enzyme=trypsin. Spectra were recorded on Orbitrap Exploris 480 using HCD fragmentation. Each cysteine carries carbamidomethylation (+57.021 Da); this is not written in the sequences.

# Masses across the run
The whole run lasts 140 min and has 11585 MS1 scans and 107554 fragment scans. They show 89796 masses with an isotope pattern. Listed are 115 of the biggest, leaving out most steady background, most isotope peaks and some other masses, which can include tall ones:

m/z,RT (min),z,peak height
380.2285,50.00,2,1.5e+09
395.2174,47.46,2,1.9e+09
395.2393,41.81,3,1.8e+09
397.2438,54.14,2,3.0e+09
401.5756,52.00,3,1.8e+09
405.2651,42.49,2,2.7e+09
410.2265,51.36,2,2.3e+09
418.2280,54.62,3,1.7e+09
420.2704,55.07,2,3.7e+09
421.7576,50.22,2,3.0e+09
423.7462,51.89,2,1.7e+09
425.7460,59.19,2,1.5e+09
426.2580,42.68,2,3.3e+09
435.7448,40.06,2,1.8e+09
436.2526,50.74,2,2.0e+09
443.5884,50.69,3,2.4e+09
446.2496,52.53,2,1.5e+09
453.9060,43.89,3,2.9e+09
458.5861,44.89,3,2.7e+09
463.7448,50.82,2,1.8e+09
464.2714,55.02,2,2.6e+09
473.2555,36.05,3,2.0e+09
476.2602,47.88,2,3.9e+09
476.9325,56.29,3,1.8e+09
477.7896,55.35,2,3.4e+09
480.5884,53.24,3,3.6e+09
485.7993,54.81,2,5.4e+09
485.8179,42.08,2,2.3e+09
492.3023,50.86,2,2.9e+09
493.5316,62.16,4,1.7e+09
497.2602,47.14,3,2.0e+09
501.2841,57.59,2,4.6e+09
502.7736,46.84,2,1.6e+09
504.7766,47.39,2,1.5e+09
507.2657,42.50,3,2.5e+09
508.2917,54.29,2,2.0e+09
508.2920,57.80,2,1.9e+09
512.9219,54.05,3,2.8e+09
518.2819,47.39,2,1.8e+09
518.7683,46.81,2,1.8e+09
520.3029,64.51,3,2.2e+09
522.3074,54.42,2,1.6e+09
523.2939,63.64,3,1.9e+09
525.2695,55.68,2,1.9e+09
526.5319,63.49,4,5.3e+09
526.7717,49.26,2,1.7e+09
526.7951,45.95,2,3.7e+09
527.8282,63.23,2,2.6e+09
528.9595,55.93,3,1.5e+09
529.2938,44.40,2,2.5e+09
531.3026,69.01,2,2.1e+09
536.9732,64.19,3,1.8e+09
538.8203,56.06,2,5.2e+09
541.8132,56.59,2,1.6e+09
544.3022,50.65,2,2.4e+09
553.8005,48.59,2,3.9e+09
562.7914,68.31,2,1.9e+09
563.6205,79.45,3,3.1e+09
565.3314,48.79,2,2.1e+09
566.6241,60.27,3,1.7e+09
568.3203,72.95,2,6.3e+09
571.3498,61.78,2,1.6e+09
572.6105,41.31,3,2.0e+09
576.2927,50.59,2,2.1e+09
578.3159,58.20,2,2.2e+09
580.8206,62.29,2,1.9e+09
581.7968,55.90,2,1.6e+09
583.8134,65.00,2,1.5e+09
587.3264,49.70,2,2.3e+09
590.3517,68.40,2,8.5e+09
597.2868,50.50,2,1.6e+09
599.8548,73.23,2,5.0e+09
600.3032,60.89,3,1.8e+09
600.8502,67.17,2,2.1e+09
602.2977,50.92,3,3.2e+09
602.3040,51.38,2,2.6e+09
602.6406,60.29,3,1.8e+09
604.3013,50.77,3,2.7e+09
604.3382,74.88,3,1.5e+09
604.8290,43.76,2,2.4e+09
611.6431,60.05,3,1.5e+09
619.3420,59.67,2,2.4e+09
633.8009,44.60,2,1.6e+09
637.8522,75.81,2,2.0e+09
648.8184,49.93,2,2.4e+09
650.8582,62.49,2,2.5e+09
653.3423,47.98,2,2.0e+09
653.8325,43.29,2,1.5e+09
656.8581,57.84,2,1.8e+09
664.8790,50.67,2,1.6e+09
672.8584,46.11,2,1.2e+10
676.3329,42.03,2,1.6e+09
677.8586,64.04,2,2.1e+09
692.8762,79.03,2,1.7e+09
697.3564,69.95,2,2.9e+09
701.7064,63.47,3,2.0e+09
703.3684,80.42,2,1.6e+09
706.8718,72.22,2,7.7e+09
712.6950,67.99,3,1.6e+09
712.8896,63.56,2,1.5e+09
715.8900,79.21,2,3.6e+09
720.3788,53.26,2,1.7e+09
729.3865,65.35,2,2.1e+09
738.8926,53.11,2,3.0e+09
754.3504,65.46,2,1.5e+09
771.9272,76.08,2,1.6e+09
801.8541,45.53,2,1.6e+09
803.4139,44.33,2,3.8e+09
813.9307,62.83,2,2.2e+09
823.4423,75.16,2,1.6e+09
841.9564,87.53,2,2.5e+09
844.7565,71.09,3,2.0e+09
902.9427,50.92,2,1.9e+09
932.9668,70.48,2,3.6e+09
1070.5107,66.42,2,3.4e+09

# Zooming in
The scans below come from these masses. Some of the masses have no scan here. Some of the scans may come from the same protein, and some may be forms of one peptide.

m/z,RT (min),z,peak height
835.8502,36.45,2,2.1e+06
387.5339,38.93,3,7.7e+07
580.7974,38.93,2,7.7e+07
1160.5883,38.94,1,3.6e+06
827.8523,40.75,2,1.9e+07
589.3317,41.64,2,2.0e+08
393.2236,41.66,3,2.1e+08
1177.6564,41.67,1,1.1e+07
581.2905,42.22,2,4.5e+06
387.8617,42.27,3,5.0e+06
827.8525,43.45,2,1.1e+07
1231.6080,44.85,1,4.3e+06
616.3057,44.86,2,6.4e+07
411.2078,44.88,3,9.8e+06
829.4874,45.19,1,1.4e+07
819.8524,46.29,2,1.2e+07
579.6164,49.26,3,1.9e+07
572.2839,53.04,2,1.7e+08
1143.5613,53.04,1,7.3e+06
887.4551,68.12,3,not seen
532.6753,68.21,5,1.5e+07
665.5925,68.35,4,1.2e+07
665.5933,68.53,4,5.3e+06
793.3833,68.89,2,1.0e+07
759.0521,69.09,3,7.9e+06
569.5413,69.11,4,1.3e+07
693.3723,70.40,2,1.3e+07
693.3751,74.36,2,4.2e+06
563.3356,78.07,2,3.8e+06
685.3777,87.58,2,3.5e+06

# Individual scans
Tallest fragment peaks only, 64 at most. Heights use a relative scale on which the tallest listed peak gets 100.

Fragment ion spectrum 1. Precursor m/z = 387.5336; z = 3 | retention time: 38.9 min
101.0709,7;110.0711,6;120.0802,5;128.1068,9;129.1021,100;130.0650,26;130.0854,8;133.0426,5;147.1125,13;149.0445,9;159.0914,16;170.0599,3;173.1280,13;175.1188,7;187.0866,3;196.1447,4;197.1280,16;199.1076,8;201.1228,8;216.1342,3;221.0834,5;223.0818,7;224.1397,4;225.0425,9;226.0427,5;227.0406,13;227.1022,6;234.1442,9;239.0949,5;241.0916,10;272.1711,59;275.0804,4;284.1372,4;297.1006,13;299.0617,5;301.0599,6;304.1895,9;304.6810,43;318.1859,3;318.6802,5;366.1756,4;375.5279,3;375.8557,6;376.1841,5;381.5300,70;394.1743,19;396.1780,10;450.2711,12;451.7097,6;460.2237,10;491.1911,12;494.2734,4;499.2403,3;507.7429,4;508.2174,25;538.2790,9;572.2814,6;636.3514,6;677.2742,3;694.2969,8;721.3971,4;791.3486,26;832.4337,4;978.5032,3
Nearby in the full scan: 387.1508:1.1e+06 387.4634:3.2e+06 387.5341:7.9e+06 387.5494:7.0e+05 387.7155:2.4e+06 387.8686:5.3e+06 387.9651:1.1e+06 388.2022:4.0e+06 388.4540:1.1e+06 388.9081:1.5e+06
Best hit: QLKPWNCSK, 99%
Marked peaks: y1-H2O (129.1021), precursor-H2O+++ (381.5300), y6 (791.3486), y4 (508.2174), y3 (394.1743), Imm-W (159.0914), y1 (147.1125), b4-NH3 (450.2711), y4-NH3 (491.1911), y6++ (396.1780), y7++ (460.2237), y2 (234.1442), y1-NH3 (130.0854), y5 (694.2969), a1 (101.0709), y7-NH3++ (451.7097), b5-NH3 (636.3514), Imm-C(cam) (133.0426), b5-NH3++ (318.6802), b8++ (507.7429), b2-H2O (224.1397), y5-NH3 (677.2742), y2-H2O (216.1342), b5-H2O++ (318.1859)

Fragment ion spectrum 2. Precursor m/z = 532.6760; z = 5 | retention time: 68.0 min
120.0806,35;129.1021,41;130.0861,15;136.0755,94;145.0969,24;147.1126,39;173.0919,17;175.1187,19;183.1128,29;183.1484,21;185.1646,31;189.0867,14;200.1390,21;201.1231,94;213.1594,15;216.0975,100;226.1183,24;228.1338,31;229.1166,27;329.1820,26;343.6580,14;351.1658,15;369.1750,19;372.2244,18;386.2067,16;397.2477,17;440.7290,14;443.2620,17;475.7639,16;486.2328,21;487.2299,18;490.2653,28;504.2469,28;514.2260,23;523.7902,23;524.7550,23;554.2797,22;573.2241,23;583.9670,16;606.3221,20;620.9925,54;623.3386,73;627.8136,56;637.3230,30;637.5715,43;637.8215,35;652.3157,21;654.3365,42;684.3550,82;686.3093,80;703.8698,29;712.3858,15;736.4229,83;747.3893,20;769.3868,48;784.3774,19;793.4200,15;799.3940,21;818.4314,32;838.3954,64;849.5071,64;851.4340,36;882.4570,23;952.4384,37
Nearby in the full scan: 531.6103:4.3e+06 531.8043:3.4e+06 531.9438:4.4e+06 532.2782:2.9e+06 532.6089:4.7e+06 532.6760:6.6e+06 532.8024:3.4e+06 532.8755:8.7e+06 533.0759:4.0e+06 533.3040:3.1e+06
Best hit: LDRGEDLPQYIKDHPIYYAGPAK, 99%
Marked peaks: a2 (201.1231), Imm-Y (136.0755), b6 (686.3093), y16+++ (620.9925), y7 (769.3868), y1-H2O (129.1021), y1 (147.1126), y14++ (818.4314), y9++ (490.2653), b9-NH3++ (504.2469), b2 (229.1166), AGP internal (226.1183), b7 (799.3940), y2-H2O (200.1390), y6 (606.3221), y4 (372.2244), y5 (443.2620), y1-NH3 (130.0861), b6++ (343.6580)
Likely interfering peptide: TNILYAIEK [z=2] - b2 (216.0975), b3 (329.1820), y5 (623.3386), y6 (736.4229), y7 (849.5071)

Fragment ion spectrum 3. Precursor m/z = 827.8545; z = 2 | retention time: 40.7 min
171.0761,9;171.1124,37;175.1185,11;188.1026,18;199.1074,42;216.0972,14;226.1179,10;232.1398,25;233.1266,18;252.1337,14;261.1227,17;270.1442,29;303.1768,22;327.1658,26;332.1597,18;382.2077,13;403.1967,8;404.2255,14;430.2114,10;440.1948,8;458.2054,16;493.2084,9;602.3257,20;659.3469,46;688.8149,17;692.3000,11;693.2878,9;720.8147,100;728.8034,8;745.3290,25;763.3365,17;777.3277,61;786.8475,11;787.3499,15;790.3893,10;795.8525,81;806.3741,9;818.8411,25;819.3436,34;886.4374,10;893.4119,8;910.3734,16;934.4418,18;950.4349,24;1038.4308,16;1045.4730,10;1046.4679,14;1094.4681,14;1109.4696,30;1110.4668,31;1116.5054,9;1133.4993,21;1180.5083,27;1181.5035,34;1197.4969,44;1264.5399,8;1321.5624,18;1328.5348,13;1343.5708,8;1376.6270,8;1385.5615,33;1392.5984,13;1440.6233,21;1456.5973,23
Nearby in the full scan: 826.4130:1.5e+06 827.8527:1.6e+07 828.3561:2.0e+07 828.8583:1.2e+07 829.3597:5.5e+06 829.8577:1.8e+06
Best hit: TPAGMSCGSM(ox)GPTTAGR, 99%
Marked peaks: precursor-CH4SO++ (795.8525), y16++ (777.3277), y7 (659.3469), y12 (1197.4969), b2 (199.1074), a2 (171.1124), precursor-NH3++ (819.3436), y14 (1385.5615), y11 (1110.4668), b3 (270.1442), b4 (327.1658), y2 (232.1398), y16-CH4SO++ (745.3290), precursor-H2O++ (818.8411), y10 (950.4349), y15 (1456.5973), y3 (303.1768), y12-CH4SO (1133.4993), y6 (602.3257), y14-CH4SO (1321.5624), b5 (458.2054), y11-CH4SO (1046.4679), b3-H2O (252.1337), y4 (404.2255), y15-CH4SO (1392.5984), y13 (1328.5348), y1 (175.1185), y10-CH4SO (886.4374), a5 (430.2114), PAG internal (226.1179), y14++ (693.2878), y8 (806.3741), y15++ (728.8034), y13-CH4SO (1264.5399), y9 (893.4119), b5-H2O (440.1948)

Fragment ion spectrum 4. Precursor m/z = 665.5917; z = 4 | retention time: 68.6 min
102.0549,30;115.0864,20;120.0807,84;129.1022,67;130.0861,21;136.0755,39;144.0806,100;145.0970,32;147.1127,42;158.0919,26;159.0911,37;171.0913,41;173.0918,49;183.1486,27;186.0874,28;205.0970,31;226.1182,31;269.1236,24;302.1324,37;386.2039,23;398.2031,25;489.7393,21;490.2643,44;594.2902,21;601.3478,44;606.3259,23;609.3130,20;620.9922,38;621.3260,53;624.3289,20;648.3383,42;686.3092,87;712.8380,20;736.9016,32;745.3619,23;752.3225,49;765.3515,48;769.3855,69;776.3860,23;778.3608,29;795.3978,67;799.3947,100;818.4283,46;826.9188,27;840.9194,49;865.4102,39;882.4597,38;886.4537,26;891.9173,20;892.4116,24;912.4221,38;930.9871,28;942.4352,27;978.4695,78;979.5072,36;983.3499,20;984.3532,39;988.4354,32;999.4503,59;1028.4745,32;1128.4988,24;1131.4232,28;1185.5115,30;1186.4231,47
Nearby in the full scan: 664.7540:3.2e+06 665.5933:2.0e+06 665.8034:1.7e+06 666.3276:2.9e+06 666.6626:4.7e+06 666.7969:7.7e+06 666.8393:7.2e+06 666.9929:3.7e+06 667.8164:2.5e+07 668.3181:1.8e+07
The same neutral mass as scan 2, in a different charge state. Shared peaks include that scan's b6, b7, y1, y6, y7, y9++, y14++ and y16+++.
Best hit: LDRGEDLPQYIKDHPIYYAGPAK, 90%
Marked peaks: b7 (799.3947), b6 (686.3092), y7 (769.3855), y1-H2O (129.1022), y16+++ M+1 (621.3260), b14++ (840.9194), y14++ (818.4283), y9++ (490.2643), y1 (147.1127), Imm-Y (136.0755), y8 (882.4597), y16+++ (620.9922), y13++ (736.9016), AGP internal (226.1182), Imm-E (102.0549), y16++ (930.9871), y6 (606.3259), b10++ (594.2902), y1-NH3 (130.0861)

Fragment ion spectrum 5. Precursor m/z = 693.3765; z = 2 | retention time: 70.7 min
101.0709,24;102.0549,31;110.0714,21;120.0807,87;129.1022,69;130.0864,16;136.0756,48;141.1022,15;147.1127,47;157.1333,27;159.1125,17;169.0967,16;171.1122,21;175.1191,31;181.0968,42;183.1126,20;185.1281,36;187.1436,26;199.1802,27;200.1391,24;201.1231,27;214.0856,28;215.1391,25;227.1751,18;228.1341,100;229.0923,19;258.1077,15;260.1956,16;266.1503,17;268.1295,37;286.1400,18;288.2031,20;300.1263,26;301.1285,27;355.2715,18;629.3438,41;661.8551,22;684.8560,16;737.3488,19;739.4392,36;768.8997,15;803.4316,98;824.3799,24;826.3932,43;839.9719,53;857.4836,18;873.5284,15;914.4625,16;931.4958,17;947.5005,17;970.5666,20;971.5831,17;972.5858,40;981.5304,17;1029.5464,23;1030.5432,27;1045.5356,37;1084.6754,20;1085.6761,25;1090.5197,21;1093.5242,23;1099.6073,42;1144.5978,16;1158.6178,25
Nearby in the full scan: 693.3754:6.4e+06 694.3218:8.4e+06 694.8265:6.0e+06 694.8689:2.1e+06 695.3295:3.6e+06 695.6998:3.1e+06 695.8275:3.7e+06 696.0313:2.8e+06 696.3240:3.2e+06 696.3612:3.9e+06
Best hit: INLNQPM(ox)ADILK, 99%
Marked peaks: b2 (228.1341), y7 (803.4316), y1-H2O (129.1022), y1 (147.1127), y9 (1045.5356), y7-CH4SO (739.4392), y10 (1158.6178), a2 (200.1391), Imm-Q (101.0709), y3-H2O (355.2715), y8 (931.4958), y9-CH4SO (981.5304), y1-NH3 (130.0864), precursor-NH3++ (684.8560), y8-NH3 (914.4625), y2 (260.1956)

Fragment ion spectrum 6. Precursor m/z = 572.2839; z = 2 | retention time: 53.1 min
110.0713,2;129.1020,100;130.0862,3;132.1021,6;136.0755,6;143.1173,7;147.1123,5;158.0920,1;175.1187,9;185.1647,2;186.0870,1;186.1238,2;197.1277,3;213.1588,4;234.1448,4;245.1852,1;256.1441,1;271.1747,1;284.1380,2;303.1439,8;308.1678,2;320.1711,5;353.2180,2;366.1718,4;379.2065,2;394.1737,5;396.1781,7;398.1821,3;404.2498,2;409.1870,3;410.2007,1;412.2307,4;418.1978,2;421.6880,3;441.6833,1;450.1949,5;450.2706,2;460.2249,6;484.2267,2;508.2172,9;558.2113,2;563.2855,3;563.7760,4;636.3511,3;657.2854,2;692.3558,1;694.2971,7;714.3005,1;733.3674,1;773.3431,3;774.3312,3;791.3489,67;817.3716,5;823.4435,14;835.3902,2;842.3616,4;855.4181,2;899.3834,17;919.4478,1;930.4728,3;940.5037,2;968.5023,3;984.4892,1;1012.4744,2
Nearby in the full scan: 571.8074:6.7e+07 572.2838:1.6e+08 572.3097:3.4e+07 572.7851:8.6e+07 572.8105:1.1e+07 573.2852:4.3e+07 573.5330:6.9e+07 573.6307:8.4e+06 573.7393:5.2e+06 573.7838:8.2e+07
Compared with scan 1, the neutral mass is about 17.03 Da lighter. Shared peaks include scan 1's y1, y2, y3, y4, y5, y6, y6++ and y7++.
Best hit: (pyro)-QLKPWNCSK, 99%
Marked peaks: y1-H2O (129.1020), y6 (791.3489), y4 (508.2172), y5 (694.2971), y6++ (396.1781), y7++ (460.2249), y1 (147.1123), y3 (394.1737), precursor-NH3++ (563.7760), y2 (234.1448), KPW internal (412.2307), a2 (197.1277), b5 (636.3511), y6-H2O (773.3431), PWN internal (398.1821), y1-NH3 (130.0862), PWNC internal (558.2113), b4 (450.2706), b3 (353.2180), y7 (919.4478), b6-NH3 (733.3674)
Likely interfering peptide: VAHAMM(ox)GQGII [z=2] - y1 (132.1021), y2 (245.1852), b4 (379.2065), b6 (657.2854), b7 (714.3005), b8 (842.3616), b9 (899.3834), b10 (1012.4744)

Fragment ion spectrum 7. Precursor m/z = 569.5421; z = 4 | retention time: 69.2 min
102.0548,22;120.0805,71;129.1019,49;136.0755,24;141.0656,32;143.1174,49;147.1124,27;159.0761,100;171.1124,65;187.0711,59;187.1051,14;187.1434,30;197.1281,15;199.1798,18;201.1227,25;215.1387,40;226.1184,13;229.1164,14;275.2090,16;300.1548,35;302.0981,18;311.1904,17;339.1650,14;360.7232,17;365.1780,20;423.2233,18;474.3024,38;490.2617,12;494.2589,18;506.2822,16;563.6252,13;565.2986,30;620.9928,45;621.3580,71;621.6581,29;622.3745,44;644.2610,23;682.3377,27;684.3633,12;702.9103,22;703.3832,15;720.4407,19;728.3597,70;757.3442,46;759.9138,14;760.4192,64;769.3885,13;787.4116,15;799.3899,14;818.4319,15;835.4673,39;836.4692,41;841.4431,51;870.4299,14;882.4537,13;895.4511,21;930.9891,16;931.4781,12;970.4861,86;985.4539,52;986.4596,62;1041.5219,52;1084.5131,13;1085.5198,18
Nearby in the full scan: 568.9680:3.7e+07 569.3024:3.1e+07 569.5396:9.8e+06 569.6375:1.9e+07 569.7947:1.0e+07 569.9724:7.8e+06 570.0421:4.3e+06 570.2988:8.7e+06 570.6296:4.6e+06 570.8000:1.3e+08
Relative to scan 4, the neutral mass is about 384.20 Da lighter. Shared peaks include scan 4's y1, y7, y9++, y14++, y16++ and y16+++.
Best hit: GEDLPQYIKDHPIYYAGPAK, 90%
Marked peaks: a2 (159.0761), b2 (187.0711), y1-H2O (129.1019), y16+++ (620.9928), y1 (147.1124), y2-NH3 (201.1227), Imm-Y (136.0755), Imm-E (102.0548), b3 (302.0981), y16++ (930.9891), y14++ (818.4319), y7 (769.3885), y15++ (882.4537), y9++ (490.2617)
Likely interfering peptide: DADGREILDVFAQKK [z=3] - y2 (275.2090), y4 (474.3024), b6 (644.2610), y6 (720.4407), b7 (757.3442), y7 (835.4673), b8 (870.4299), b9 (985.4539)

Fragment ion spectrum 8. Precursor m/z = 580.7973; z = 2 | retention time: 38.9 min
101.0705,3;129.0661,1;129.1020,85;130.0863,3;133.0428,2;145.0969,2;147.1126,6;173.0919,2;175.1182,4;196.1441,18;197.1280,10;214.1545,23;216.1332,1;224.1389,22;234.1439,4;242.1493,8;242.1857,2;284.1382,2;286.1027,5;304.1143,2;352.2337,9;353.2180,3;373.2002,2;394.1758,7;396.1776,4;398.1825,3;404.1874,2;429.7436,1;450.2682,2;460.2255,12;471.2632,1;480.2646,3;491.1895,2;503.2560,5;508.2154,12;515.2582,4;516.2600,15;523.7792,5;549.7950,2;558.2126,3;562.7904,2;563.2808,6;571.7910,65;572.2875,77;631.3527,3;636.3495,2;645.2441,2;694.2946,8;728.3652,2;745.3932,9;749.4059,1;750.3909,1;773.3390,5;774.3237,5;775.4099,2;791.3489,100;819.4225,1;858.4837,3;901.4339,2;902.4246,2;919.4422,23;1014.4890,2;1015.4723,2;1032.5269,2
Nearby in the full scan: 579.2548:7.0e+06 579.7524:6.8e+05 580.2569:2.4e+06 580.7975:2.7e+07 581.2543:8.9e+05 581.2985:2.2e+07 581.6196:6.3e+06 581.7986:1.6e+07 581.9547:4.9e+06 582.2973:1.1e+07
The same neutral mass as scan 1, at another charge and at about the same time. The peaks in common include scan 1's y1, y2, y3, y4, y5, y6, y6++ and y7++.
Best hit: QLKPWNCSK, 99%
Marked peaks: y6 (791.3489), y1-H2O (129.1020), precursor-NH3++ (572.2875), precursor-H2O++ (571.7910), y7 (919.4422), a2 (214.1545), b2-H2O (224.1389), y7++ (460.2255), y4 (508.2154), b3-H2O (352.2337), b2 (242.1493), y5 (694.2946), y3 (394.1758), y1 (147.1126), y6-H2O (773.3390), y6-NH3 (774.3237), y2 (234.1439), y6++ (396.1776), PWN internal (398.1825), a1 (101.0705), y1-NH3 (130.0863), PWNC internal (558.2126), b3-NH3 (353.2180), LK internal (242.1857), PW internal (284.1382), y7-H2O (901.4339), y7-NH3 (902.4246), y8 (1032.5269), y4-NH3 (491.1895), b5-NH3 (636.3495), b4-NH3 (450.2682), PWNCS internal (645.2441), b8 (1014.4890), Imm-C(cam) (133.0428), y2-H2O (216.1332), b6-H2O (749.4059), b6-NH3 (750.3909)

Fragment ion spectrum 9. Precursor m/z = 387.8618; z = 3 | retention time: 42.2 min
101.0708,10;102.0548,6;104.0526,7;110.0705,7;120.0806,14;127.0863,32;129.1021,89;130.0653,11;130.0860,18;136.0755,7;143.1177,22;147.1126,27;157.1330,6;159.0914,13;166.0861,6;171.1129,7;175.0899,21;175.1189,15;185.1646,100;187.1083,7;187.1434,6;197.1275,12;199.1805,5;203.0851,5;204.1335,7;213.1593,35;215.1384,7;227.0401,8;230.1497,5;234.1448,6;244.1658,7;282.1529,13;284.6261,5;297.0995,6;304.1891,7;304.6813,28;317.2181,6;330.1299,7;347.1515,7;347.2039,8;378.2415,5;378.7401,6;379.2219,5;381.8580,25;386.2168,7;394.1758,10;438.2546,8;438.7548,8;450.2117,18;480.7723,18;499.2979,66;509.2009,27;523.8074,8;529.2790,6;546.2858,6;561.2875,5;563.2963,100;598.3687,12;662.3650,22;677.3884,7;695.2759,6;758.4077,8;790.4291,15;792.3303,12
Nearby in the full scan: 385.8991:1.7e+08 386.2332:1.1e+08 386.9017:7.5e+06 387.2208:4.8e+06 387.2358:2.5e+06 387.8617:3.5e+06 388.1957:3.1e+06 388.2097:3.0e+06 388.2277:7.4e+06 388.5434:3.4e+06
Relative to scan 8, this peptide measures about 0.98 Da heavier. The peaks in common include scan 8's y1, y2 and y3. Shifted by that mass: scan 8's y4 to 509.2009, y5 to 695.2759, y6 to 792.3303.
Best hit: QLKPWN(deam)CSK, 98%
Marked peaks: y1-H2O (129.1021), y1 (147.1126), y4 (509.2009), precursor-H2O+++ (381.8580), y1-NH3 (130.0860), Imm-W (159.0914), y6 (792.3303), y3 (394.1758), a1 (101.0708), y2 (234.1448), y5 (695.2759)

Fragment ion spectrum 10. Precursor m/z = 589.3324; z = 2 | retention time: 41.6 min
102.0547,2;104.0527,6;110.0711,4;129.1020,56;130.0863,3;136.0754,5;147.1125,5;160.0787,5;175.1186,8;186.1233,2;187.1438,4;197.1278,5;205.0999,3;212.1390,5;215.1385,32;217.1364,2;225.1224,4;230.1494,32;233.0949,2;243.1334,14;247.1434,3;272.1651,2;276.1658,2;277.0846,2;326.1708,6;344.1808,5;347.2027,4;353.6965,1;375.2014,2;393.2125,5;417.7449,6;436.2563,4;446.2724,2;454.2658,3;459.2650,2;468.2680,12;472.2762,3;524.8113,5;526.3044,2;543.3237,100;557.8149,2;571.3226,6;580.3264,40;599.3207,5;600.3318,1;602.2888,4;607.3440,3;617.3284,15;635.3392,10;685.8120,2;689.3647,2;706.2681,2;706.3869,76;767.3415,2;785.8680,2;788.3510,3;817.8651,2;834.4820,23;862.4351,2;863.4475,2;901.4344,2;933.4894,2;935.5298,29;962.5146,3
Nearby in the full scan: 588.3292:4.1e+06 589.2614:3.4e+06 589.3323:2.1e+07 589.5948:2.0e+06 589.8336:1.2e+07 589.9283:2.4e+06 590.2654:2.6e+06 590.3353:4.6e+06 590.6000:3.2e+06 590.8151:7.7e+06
Best hit: ELTKYPVATR, 99%
Marked peaks: y5 (543.3237), y6 (706.3869), precursor-H2O++ (580.3264), TK internal (230.1494), a2 (215.1385), y8 (935.5298), y7 (834.4820), b5-H2O (617.3284), b2 (243.1334), y8++ (468.2680), b5 (635.3392), y1 (175.1186), y7++ (417.7449), b3-H2O (326.1708), TK-H2O internal (212.1390), TKY internal (393.2125), b3 (344.1808), Imm-Y (136.0754), PV internal (197.1278), y9++ (524.8113), b2-H2O (225.1224), y3 (347.2027), b4-H2O (454.2658), b4 (472.2762), a5 (607.3440), a1 (102.0547), y4 (446.2724), TKY-H2O internal (375.2014), y6-NH3 (689.3647), y5++ (272.1651), y8-H2O++ (459.2650), y2 (276.1658), y6++ (353.6965)

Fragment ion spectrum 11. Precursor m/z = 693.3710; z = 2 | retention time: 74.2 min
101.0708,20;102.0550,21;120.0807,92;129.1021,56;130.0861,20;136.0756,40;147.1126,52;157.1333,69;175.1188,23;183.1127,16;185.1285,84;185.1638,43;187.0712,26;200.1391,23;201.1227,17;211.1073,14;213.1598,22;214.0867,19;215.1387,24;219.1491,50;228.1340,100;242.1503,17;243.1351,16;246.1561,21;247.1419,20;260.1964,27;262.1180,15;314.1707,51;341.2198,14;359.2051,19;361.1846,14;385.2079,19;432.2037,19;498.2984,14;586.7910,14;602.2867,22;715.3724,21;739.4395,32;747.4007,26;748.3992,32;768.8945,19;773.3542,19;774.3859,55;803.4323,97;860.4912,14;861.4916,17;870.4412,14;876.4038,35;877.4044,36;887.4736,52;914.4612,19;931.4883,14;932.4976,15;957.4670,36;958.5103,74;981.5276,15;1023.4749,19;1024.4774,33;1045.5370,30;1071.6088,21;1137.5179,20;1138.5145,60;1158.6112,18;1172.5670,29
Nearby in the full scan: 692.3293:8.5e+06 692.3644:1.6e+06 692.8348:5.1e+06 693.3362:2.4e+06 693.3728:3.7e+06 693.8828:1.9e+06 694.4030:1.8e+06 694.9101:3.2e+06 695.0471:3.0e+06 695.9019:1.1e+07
Same precursor as scan 5, but 4 min later. Shared peaks include that scan's b2, y1, y2, y7, y8, y9 and y10.
Best hit: INLNQPM(ox)ADILK, 90%
Marked peaks: b2 (228.1340), y7 (803.4323), y1-H2O (129.1021), y1 (147.1126), y9 (1045.5370), y2 (260.1964), a2 (200.1391), y1-NH3 (130.0861), Imm-Q (101.0708), y8-NH3 (914.4612), y10 (1158.6112), y8 M+1 (932.4976), y8 (931.4883), b2-NH3 (211.1073), b3 (341.2198)
Likely interfering peptide: VFNFCIQDSPR [z=2] - y1 (175.1188), b2 (247.1419), y3 (359.2051), b3 (361.1846), y5 (602.2867), y6 (715.3724)

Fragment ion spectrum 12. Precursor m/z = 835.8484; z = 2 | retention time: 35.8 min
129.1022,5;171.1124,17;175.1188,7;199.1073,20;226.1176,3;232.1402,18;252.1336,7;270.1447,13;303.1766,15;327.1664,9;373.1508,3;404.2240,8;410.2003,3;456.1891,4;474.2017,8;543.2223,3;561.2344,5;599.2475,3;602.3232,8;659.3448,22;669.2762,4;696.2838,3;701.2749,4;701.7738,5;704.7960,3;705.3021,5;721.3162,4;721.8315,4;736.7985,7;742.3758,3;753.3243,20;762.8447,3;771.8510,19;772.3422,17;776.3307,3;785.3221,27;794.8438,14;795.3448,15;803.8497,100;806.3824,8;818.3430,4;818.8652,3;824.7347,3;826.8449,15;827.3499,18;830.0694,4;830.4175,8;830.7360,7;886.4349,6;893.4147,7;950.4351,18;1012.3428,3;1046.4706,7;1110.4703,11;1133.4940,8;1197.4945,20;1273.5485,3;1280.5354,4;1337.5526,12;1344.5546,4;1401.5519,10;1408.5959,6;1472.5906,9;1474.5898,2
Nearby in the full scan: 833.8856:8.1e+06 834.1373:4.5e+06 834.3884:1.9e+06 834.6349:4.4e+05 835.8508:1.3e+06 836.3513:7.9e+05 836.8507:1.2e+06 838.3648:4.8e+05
Against scan 3, the neutral mass is about 15.99 Da heavier. Recurring here: that scan's y4, y6, y7, y8, y9, y10, y11 and y12. Shifted by that mass, divided by the ion's charge: that scan's b5 to 474.2017, y14 to 1401.5519, y14++ to 701.2749, y15 to 1472.5906, y15++ to 736.7985.
Best hit: TPAGM(ox)SCGSM(ox)GPTTAGR, 99%
Marked peaks: precursor-CH4SO++ (803.8497), y16++ (785.3221), y7 (659.3448), y16-CH4SO++ (753.3243), y12 (1197.4945), b2 (199.1073), y10 (950.4351), y2 (232.1402), precursor-H2O++ M+1 (827.3499), a2 (171.1124), precursor-H2O++ (826.8449), y3 (303.1766), b3 (270.1447), y14-CH4SO (1337.5526), y11 (1110.4703), y14 (1401.5519), b4 (327.1664), y15 (1472.5906), y8 (806.3824), y12-CH4SO (1133.4940), y6 (602.3232), b5 (474.2017), y4 (404.2240), b3-H2O (252.1336), y11-CH4SO (1046.4706), y1 (175.1188), y9 (893.4147), y15++ (736.7985), y10-CH4SO (886.4349), y15-CH4SO (1408.5959), b6 (561.2344), y14++ M+1 (701.7738), y15-CH4SO++ M+1 (705.3021), b5-H2O (456.1891), y14++ (701.2749), y14-CH4SO++ (669.2762), y13-CH4SO (1280.5354), y15-CH4SO++ (704.7960), b6-H2O (543.2223), b5-CH4SO (410.2003), b10 (1012.3428), PAGM(ox) internal (373.1508), y12++ (599.2475), PAG internal (226.1176)

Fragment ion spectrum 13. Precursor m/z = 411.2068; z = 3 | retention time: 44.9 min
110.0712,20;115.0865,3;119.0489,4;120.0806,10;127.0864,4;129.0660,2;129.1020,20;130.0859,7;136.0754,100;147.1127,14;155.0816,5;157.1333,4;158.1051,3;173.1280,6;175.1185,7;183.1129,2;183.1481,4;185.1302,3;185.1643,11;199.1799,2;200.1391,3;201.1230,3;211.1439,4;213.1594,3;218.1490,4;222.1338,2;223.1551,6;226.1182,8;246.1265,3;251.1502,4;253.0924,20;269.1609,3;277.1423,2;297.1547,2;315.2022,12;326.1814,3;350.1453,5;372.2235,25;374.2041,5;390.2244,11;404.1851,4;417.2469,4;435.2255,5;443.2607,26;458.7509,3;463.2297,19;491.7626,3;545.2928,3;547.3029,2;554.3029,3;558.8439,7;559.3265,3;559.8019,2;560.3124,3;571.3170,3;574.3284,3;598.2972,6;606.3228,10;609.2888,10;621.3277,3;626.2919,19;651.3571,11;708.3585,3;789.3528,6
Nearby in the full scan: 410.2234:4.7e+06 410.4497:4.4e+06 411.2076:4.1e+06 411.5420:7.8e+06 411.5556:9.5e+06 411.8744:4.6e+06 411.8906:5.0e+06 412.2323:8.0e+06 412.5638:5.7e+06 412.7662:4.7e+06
Compared with scan 2, this peptide measures about 1427.75 Da lighter. The peaks in common include that scan's y1, y4, y5 and y6.
Best hit: DHPIYYAGPAK, 99%
Marked peaks: Imm-Y (136.0754), y5 (443.2607), y4 (372.2235), y1-H2O (129.1020), Imm-H (110.0712), b2 (253.0924), b5 (626.2919), b4 (463.2297), y1 (147.1127), y3 (315.2022), y6 (606.3228), AGP internal (226.1182), y1-NH3 (130.0859), a5 (598.2972), b6 (789.3528), b3 (350.1453), PIY internal (374.2041), GP internal (155.0816), PI internal (211.1439), GP-CO internal (127.0864), y2 (218.1490), PI-CO internal (183.1481), y3++ (158.1051), y2-H2O (200.1391), y2-NH3 (201.1230), AG internal (129.0660), AGPA internal (297.1547), y5++ (222.1338)

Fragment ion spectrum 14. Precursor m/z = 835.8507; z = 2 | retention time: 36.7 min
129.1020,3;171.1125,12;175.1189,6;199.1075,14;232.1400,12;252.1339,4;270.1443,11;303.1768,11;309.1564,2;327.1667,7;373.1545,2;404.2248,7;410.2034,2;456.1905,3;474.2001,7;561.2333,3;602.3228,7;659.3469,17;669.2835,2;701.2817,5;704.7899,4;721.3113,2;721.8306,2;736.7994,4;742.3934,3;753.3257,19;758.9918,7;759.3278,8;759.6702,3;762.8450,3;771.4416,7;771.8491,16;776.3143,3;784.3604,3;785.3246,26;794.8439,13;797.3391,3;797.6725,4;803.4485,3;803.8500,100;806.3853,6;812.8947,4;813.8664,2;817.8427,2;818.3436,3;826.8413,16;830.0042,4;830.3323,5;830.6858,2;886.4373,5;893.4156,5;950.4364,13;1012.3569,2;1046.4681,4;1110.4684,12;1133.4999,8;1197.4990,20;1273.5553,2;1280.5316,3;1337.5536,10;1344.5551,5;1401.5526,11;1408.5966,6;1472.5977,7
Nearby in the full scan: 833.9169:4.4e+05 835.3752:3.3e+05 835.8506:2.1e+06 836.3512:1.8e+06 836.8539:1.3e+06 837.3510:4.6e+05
The same precursor as scan 12. Shared peaks include that scan's y10, y11, y12, y14, y14++, y15, y15++ and y16++.
Best hit: TPAGM(ox)SCGSM(ox)GPTTAGR, 99%
Marked peaks: precursor-CH4SO++ (803.8500), y16++ (785.3246), y12 (1197.4990), y16-CH4SO++ (753.3257), y7 (659.3469), precursor-H2O++ (826.8413), b2 (199.1075), y10 (950.4364), a2 (171.1125), y2 (232.1400), y11 (1110.4684), b3 (270.1443), y3 (303.1768), y14 (1401.5526), y14-CH4SO (1337.5536), y12-CH4SO (1133.4999), y4 (404.2248), y6 (602.3228), b5 (474.2001), b4 (327.1667), y15 (1472.5977), y8 (806.3853), y1 (175.1189), y15-CH4SO (1408.5966), y14++ (701.2817), y9 (893.4156), y10-CH4SO (886.4373), y15++ (736.7994), y11-CH4SO (1046.4681), b3-H2O (252.1339), y13-CH4SO (1280.5316), b6 (561.2333), b5-H2O (456.1905), y16-H2O++ (776.3143), b5-CH4SO (410.2034), PAGM(ox) internal (373.1545), y14-CH4SO++ (669.2835), b4-H2O (309.1564), b10 (1012.3569)

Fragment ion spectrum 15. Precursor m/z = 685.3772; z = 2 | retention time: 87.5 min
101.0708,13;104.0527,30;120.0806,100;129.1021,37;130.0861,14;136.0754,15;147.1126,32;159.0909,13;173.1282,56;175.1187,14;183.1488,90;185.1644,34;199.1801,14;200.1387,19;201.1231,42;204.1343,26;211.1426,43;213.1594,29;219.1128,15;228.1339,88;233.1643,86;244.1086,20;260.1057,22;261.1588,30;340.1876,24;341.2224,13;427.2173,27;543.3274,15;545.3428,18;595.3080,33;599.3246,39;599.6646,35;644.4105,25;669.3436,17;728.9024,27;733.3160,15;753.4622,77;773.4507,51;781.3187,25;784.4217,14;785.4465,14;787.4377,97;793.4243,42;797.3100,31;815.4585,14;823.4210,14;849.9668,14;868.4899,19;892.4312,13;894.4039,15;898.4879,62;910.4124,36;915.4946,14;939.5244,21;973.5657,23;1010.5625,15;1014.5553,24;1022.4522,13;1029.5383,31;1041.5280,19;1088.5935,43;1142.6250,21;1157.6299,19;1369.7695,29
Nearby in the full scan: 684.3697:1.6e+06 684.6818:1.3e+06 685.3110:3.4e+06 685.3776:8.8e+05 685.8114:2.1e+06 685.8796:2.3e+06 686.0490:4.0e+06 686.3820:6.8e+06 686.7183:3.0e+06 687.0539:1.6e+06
Compared with scan 11, this peptide measures about 15.99 Da lighter. Recurring here: scan 11's b2 and y1. Shifted by that mass: that scan's y7 to 787.4377, y8 to 915.4946, y9 to 1029.5383, y10 to 1142.6250.
Best hit: INLNQPMADILK, 90%
Marked peaks: y7 (787.4377), b2 (228.1339), y1-H2O (129.1021), y1 (147.1126), y9 (1029.5383), Imm-M (104.0527), y10 (1142.6250), a2 (200.1387), y8 (915.4946), y1-NH3 (130.0861), Imm-Q (101.0708)
Likely interfering peptide: IFPIESPAIDSIEVNKVGK [z=3] - y2 (204.1343), b2 (261.1588), y5 (545.3428), y6 (644.4105), y7 (773.4507), b7 (784.4217), y9 (973.5657), y10 (1088.5935), y13 (1369.7695)

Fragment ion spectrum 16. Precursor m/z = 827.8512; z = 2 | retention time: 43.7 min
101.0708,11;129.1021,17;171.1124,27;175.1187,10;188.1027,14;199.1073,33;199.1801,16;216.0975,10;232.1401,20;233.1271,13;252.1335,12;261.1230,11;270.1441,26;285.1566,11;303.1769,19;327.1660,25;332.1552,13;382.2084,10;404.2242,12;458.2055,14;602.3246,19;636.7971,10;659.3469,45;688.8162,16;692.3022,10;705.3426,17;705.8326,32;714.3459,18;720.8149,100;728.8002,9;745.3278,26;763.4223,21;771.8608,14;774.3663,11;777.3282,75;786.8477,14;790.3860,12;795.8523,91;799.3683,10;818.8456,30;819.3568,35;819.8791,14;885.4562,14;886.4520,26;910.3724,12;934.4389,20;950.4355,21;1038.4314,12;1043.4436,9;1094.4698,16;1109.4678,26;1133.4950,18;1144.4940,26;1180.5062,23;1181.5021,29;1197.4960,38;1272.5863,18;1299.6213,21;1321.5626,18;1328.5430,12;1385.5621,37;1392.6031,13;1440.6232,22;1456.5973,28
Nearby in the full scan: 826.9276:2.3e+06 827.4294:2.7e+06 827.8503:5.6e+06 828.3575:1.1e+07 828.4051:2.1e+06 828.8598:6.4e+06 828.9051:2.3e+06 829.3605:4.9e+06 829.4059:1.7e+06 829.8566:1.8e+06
The same precursor as scan 3, but 3 min later. A modification may sit on another residue here, which would move the fragments between the two sites. The peaks in common include that scan's y4, y6, y7, y13, y14, y15, y15++ and y16++.
Best hit: TPAGM(ox)SCGSMGPTTAGR, 85%; TPAGMSCGSM(ox)GPTTAGR, 15%
The doubt is over which residue is modified.
Marked peaks (top candidate): precursor-CH4SO++ (795.8523), y16++ (777.3282), y7 (659.3469), y14 (1385.5621), b2 (199.1073), precursor-H2O++ (818.8456), y12 (1181.5021), y15 (1456.5973), a2 (171.1124), b3 (270.1441), y16-CH4SO++ (745.3278), b4 (327.1660), y2 (232.1401), y10 (934.4389), y6 (602.3246), y3 (303.1769), y14-CH4SO (1321.5626), y11 (1094.4698), y15-CH4SO (1392.6031), y4 (404.2242), y13 (1328.5430), y8 (790.3860), b3-H2O (252.1335), y1 (175.1187), y15++ (728.8002)

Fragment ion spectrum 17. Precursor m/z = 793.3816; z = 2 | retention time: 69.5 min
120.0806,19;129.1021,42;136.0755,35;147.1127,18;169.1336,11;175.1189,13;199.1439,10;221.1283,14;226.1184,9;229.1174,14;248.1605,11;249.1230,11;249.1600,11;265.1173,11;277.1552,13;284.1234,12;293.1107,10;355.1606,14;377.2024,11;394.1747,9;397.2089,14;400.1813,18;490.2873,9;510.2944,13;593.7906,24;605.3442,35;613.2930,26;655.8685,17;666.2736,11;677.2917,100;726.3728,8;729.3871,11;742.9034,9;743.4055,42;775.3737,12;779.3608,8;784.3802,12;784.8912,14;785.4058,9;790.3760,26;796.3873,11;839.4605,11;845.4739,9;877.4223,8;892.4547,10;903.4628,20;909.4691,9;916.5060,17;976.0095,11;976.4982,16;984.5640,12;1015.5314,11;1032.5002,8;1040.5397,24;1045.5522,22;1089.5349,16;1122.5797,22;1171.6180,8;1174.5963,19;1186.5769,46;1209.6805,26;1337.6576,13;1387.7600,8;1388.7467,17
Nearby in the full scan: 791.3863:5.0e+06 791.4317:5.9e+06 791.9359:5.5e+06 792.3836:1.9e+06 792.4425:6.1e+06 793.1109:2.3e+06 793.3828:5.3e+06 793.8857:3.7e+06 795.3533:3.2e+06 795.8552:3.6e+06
Best hit: LDGNPGELIPEEM(ox)R, 70%
Marked peaks: y5 (677.2917), y10 (1186.5769), y5-CH4SO (613.2930), y6 (790.3760), y10++ (593.7906), y10-CH4SO (1122.5797), y7 (903.4628), b4 (400.1813), y9 (1089.5349), PGEL internal (397.2089), b2 (229.1174), PGELI internal (510.2944), y1 (175.1189), PGE internal (284.1234), precursor-H2O++ (784.3802), b7-NH3 (666.2736), y7-CH4SO (839.4605), b8 (796.3873), b9-NH3 (892.4547), b9 (909.4691), y8 (1032.5002), y6-CH4SO (726.3728), b8-NH3 (779.3608)

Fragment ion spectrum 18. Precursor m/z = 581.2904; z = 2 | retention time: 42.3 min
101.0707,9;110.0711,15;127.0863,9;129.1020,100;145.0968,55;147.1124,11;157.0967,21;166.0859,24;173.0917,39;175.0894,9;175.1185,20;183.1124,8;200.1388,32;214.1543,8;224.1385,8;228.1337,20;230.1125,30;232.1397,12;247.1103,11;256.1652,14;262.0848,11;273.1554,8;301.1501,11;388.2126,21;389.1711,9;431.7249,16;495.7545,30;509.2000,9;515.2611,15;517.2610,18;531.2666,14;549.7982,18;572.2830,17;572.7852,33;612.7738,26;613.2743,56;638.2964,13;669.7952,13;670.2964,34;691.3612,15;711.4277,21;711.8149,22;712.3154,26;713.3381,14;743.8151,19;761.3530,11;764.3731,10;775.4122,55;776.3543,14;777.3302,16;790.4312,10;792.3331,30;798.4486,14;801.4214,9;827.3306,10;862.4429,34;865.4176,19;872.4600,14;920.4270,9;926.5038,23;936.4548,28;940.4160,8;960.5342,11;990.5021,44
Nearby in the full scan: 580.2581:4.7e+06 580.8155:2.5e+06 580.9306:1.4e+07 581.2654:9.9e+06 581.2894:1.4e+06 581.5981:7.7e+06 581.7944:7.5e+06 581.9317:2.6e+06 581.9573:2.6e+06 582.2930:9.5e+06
Same neutral mass as scan 9, in a different charge state and at about the same time. Shared peaks include scan 9's y1, y4 and y6.
Best hit: QLKPWN(deam)CSK, 70%
Marked peaks: y1-H2O (129.1020), y6 (792.3331), y8++ (517.2610), precursor-H2O++ (572.2830), y1 (147.1124), y7 (920.4270), y4 (509.2000), a1 (101.0707), a2 (214.1543), b2-H2O (224.1385)

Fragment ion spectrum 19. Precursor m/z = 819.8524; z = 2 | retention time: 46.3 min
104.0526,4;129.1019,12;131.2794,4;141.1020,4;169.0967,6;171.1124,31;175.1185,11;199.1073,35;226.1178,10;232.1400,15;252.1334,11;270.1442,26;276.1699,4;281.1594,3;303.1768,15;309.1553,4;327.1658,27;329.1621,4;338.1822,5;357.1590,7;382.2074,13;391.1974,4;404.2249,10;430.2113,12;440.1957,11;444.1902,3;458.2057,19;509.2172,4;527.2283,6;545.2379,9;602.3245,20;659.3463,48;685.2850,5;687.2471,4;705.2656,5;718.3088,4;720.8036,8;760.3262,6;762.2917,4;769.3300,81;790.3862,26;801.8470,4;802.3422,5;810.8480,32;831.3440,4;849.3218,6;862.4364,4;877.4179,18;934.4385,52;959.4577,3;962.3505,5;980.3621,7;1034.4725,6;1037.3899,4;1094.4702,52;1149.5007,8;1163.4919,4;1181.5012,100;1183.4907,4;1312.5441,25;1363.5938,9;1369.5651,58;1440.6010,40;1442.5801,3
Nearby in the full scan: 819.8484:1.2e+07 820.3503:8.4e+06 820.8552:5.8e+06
Against scan 16, the neutral mass is about 16.00 Da lighter. Recurring here: that scan's y3, y4, y6, y7, y8, y10, y11 and y12. Moved by the same mass, divided by the ion's charge: scan 16's y13 to 1312.5441, y14 to 1369.5651, y15 to 1440.6010, y15++ to 720.8036, y16++ to 769.3300.
Best hit: TPAGMSCGSMGPTTAGR, 99%
Marked peaks: y12 (1181.5012), y16++ (769.3300), y14 (1369.5651), y10 (934.4385), y11 (1094.4702), y7 (659.3463), y15 (1440.6010), b2 (199.1073), precursor-H2O++ (810.8480), a2 (171.1124), b4 (327.1658), y8 (790.3862), b3 (270.1442), y13 (1312.5441), y6 (602.3245), b5 (458.2057), y9 (877.4179), y3 (303.1768), y2 (232.1400), y9-H2O++ (430.2113), b5-H2O (440.1957), b3-H2O (252.1334), y1 (175.1185), PAG internal (226.1178), y4 (404.2249), b6 (545.2379), y15++ (720.8036), PAGM internal (357.1590), b10 (980.3621), y16-H2O++ (760.3262), PA internal (169.0967), b6-H2O (527.2283), b9 (849.3218), b10-H2O (962.3505), y14++ (685.2850), b7 (705.2656), b11 (1037.3899), y12-H2O (1163.4919), Imm-M (104.0526), b4-H2O (309.1553), PA-CO internal (141.1020), b8 (762.2917), PAGMS internal (444.1902)

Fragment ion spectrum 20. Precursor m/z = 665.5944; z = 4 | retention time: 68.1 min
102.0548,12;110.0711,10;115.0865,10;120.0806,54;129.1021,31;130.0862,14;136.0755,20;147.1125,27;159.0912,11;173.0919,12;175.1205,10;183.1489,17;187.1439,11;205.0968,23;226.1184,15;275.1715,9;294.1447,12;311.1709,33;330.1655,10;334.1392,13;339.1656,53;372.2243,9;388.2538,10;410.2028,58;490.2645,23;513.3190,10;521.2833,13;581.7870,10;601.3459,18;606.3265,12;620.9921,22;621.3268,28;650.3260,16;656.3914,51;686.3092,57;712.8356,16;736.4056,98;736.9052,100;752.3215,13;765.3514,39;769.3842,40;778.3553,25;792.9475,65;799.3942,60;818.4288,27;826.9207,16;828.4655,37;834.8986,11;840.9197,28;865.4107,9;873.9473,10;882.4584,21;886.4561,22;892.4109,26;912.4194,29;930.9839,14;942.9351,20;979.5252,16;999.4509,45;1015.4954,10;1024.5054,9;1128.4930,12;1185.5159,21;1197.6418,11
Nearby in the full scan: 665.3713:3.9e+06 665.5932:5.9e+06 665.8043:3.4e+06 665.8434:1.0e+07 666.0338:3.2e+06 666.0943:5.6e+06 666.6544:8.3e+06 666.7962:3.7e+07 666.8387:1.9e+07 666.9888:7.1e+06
Same neutral mass as scan 2, in a different charge state and at about the same time. Shared peaks include scan 2's b7, y1, y4, y6, y7, y9++, y14++ and y16+++.
Best hit: LDRGEDLPQYIKDHPIYYAGPAK, 90%
Marked peaks: b7 (799.3942), b6 (686.3092), y7 (769.3842), y1-H2O (129.1021), y16+++ M+1 (621.3268), b14++ (840.9197), y1 (147.1125), y14++ (818.4288), y9++ (490.2645), y16+++ (620.9921), Imm-Y (136.0755), y9 (979.5252), AGP internal (226.1184), y16++ (930.9839), y1-NH3 (130.0862), y6 (606.3265), Imm-E (102.0548), y15-NH3++ (873.9473), Imm-H (110.0711), b9 (1024.5054), y4 (372.2243)

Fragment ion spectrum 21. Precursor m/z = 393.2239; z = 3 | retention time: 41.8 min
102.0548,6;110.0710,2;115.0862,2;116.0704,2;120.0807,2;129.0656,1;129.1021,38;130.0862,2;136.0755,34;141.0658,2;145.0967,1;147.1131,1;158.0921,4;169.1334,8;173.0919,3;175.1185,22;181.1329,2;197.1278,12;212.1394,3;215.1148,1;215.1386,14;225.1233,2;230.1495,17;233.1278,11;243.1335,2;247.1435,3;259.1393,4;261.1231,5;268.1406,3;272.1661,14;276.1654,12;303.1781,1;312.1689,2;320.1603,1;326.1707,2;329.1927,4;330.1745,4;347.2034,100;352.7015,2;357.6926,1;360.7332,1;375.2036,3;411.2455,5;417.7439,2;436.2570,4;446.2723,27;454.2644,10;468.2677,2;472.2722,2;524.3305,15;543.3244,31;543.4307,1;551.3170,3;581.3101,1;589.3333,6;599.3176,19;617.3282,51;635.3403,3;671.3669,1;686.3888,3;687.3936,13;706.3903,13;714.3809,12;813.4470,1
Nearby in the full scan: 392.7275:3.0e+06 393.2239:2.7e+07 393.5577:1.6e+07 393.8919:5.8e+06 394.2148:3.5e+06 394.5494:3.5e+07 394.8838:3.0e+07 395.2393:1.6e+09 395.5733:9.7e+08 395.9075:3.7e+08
Same neutral mass as scan 10, in a different charge state and at about the same time. The peaks in common include that scan's y2, y3, y4, y5, y5++, y6, y7++ and y8++.
Best hit: ELTKYPVATR, 99%
Marked peaks: y3 (347.2034), b5-H2O (617.3282), Imm-Y (136.0755), y5 (543.3244), y4 (446.2723), y1 (175.1185), TK internal (230.1495), a2 (215.1386), y5++ (272.1661), y6 (706.3903), b6-H2O (714.3809), PV internal (197.1278), y2 (276.1654), YP-CO internal (233.1278), b4-H2O (454.2644), PV-CO internal (169.1334), a1 (102.0548), precursor++ (589.3333), YP internal (261.1231), y3-H2O (329.1927), y2-NH3 (259.1393), y1-NH3 (158.0921), y3-NH3 (330.1745), b5 (635.3403), AT internal (173.0919), TK-H2O internal (212.1394), y8++ (468.2677), y7++ (417.7439), b2-H2O (225.1233), b2 (243.1335), b4 (472.2722), b3-H2O (326.1707), b6-H2O++ (357.6926), AT-CO internal (145.0967), b7-H2O (813.4470)

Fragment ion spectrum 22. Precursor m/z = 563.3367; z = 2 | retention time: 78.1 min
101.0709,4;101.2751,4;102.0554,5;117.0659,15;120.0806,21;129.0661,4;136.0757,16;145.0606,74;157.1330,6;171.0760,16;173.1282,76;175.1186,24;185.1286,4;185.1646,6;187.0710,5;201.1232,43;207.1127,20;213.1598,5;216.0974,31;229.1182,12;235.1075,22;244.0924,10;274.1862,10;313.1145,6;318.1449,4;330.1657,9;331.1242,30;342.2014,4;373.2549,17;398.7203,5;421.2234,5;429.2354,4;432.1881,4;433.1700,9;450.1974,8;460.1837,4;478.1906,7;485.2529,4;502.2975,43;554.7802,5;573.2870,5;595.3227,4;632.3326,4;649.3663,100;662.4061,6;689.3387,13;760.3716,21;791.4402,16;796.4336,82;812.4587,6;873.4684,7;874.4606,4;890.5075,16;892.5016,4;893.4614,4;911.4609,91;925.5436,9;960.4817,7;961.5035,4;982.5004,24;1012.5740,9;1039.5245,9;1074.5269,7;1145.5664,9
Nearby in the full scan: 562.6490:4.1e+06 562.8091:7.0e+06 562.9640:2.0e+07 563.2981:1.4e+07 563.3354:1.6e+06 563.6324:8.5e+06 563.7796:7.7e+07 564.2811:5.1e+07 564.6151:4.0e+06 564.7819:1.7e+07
Best hit: none found

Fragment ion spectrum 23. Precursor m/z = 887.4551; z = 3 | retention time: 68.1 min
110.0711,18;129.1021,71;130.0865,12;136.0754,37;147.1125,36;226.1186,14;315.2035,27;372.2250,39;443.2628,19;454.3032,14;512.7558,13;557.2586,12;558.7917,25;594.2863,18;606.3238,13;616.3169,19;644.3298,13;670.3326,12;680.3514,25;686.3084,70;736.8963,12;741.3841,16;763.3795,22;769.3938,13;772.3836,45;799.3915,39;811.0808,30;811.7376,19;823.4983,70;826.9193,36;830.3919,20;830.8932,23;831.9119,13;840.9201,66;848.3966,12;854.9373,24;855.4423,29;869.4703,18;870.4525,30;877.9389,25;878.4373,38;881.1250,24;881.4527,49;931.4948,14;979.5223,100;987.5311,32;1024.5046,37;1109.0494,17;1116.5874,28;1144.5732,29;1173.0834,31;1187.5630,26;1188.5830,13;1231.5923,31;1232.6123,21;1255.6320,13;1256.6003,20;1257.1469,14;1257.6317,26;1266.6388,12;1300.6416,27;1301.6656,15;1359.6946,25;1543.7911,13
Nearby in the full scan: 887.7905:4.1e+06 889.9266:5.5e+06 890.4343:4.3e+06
Best hit: LDRGEDLPQYIKDHPIYYAGPAK selected as M+1, 99%
Marked peaks: y9 (979.5223), y1-H2O (129.1021), b6 (686.3084), b14++ (840.9201), precursor-NH3+++ (881.4527), b13++ (772.3836), y4 (372.2250), b7 (799.3915), b8-H2O (878.4373), Imm-Y (136.0754), b9 (1024.5046), y1 (147.1125), y17++ (987.5311), b20++ (1173.0834), y11 (1231.5923), y21+++ (811.0808), b19++ (1144.5732), y10 (1116.5874), y3 (315.2035), b11 (1300.6416), b10 (1187.5630), y12 (1359.6946), y12++ (680.3514), y10++ (558.7917), precursor-H2O+++ (881.1250), b13-H2O++ (763.3795), y5 (443.2628), y11++ (616.3169), Imm-H (110.0711), b10++ (594.2863), b18++ (1109.0494), b22++ (1257.1469), PQ internal (226.1186), y7 (769.3938), b14-H2O++ (831.9119), b9++ (512.7558), b13 (1543.7911), y6 (606.3238), y13++ (736.8963), y1-NH3 (130.0865)

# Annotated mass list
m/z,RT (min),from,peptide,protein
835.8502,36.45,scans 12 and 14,TPAGM(ox)SCGSM(ox)GPTTAGR,Fumarate hydratase class I (A0AAQ0LSI1)
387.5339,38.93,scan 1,QLKPWNCSK,Fumarate hydratase class I (A0AAQ0LSI1)
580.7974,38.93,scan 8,QLKPWNCSK,Fumarate hydratase class I (A0AAQ0LSI1)
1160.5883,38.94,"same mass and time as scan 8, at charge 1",QLKPWNCSK,Fumarate hydratase class I (A0AAQ0LSI1)
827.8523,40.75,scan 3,TPAGMSCGSM(ox)GPTTAGR,Fumarate hydratase class I (A0AAQ0LSI1)
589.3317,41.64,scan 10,ELTKYPVATR,Fumarate hydratase class I (A0AAQ0LSI1)
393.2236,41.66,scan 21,ELTKYPVATR,Fumarate hydratase class I (A0AAQ0LSI1)
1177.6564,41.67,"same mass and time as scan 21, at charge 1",ELTKYPVATR,Fumarate hydratase class I (A0AAQ0LSI1)
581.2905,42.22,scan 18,QLKPWN(deam)CSK (uncertain),"Fumarate hydratase class I (A0AAQ0LSI1), if the peptide is right"
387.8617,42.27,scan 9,QLKPWN(deam)CSK,Fumarate hydratase class I (A0AAQ0LSI1)
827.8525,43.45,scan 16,TPAGM(ox)SCGSMGPTTAGR (site uncertain),Fumarate hydratase class I (A0AAQ0LSI1)
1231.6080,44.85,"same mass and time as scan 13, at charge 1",DHPIYYAGPAK,Fumarate hydratase class I (A0AAQ0LSI1)
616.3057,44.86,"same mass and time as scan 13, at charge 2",DHPIYYAGPAK,Fumarate hydratase class I (A0AAQ0LSI1)
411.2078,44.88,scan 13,DHPIYYAGPAK,Fumarate hydratase class I (A0AAQ0LSI1)
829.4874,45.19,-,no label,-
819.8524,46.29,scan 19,TPAGMSCGSMGPTTAGR,Fumarate hydratase class I (A0AAQ0LSI1)
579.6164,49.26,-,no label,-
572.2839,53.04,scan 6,(pyro)-QLKPWNCSK,Fumarate hydratase class I (A0AAQ0LSI1)
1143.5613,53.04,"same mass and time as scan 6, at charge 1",(pyro)-QLKPWNCSK,Fumarate hydratase class I (A0AAQ0LSI1)
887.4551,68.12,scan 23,LDRGEDLPQYIKDHPIYYAGPAK selected as M+1,Fumarate hydratase class I (A0AAQ0LSI1)
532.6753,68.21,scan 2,LDRGEDLPQYIKDHPIYYAGPAK,Fumarate hydratase class I (A0AAQ0LSI1)
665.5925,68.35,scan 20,LDRGEDLPQYIKDHPIYYAGPAK,Fumarate hydratase class I (A0AAQ0LSI1)
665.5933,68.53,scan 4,LDRGEDLPQYIKDHPIYYAGPAK,Fumarate hydratase class I (A0AAQ0LSI1)
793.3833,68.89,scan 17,LDGNPGELIPEEM(ox)R (uncertain),"Fumarate hydratase class I (A0AAQ0LSI1), if the peptide is right"
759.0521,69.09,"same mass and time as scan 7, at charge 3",GEDLPQYIKDHPIYYAGPAK,Fumarate hydratase class I (A0AAQ0LSI1)
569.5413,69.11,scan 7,GEDLPQYIKDHPIYYAGPAK,Fumarate hydratase class I (A0AAQ0LSI1)
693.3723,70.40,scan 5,INLNQPM(ox)ADILK,Fumarate hydratase class I (A0AAQ0LSI1)
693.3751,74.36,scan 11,INLNQPM(ox)ADILK,Fumarate hydratase class I (A0AAQ0LSI1)
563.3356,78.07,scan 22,no label,-
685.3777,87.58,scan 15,INLNQPMADILK,Fumarate hydratase class I (A0AAQ0LSI1)

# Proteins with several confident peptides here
- Scans 1, 2, 3, 4, 5, 6, 7, 8, 9, 10, 11, 12, 13, 14, 15, 16, 19, 20, 21 and 23: 7 peptides of Fumarate hydratase class I (DWX27_11400, A0AAQ0LSI1, Bacteroides intestinalis). These scans cover residues 362-383, 405-444 and 538-546 of its 546 residues. Scans 17 and 18 may belong here too.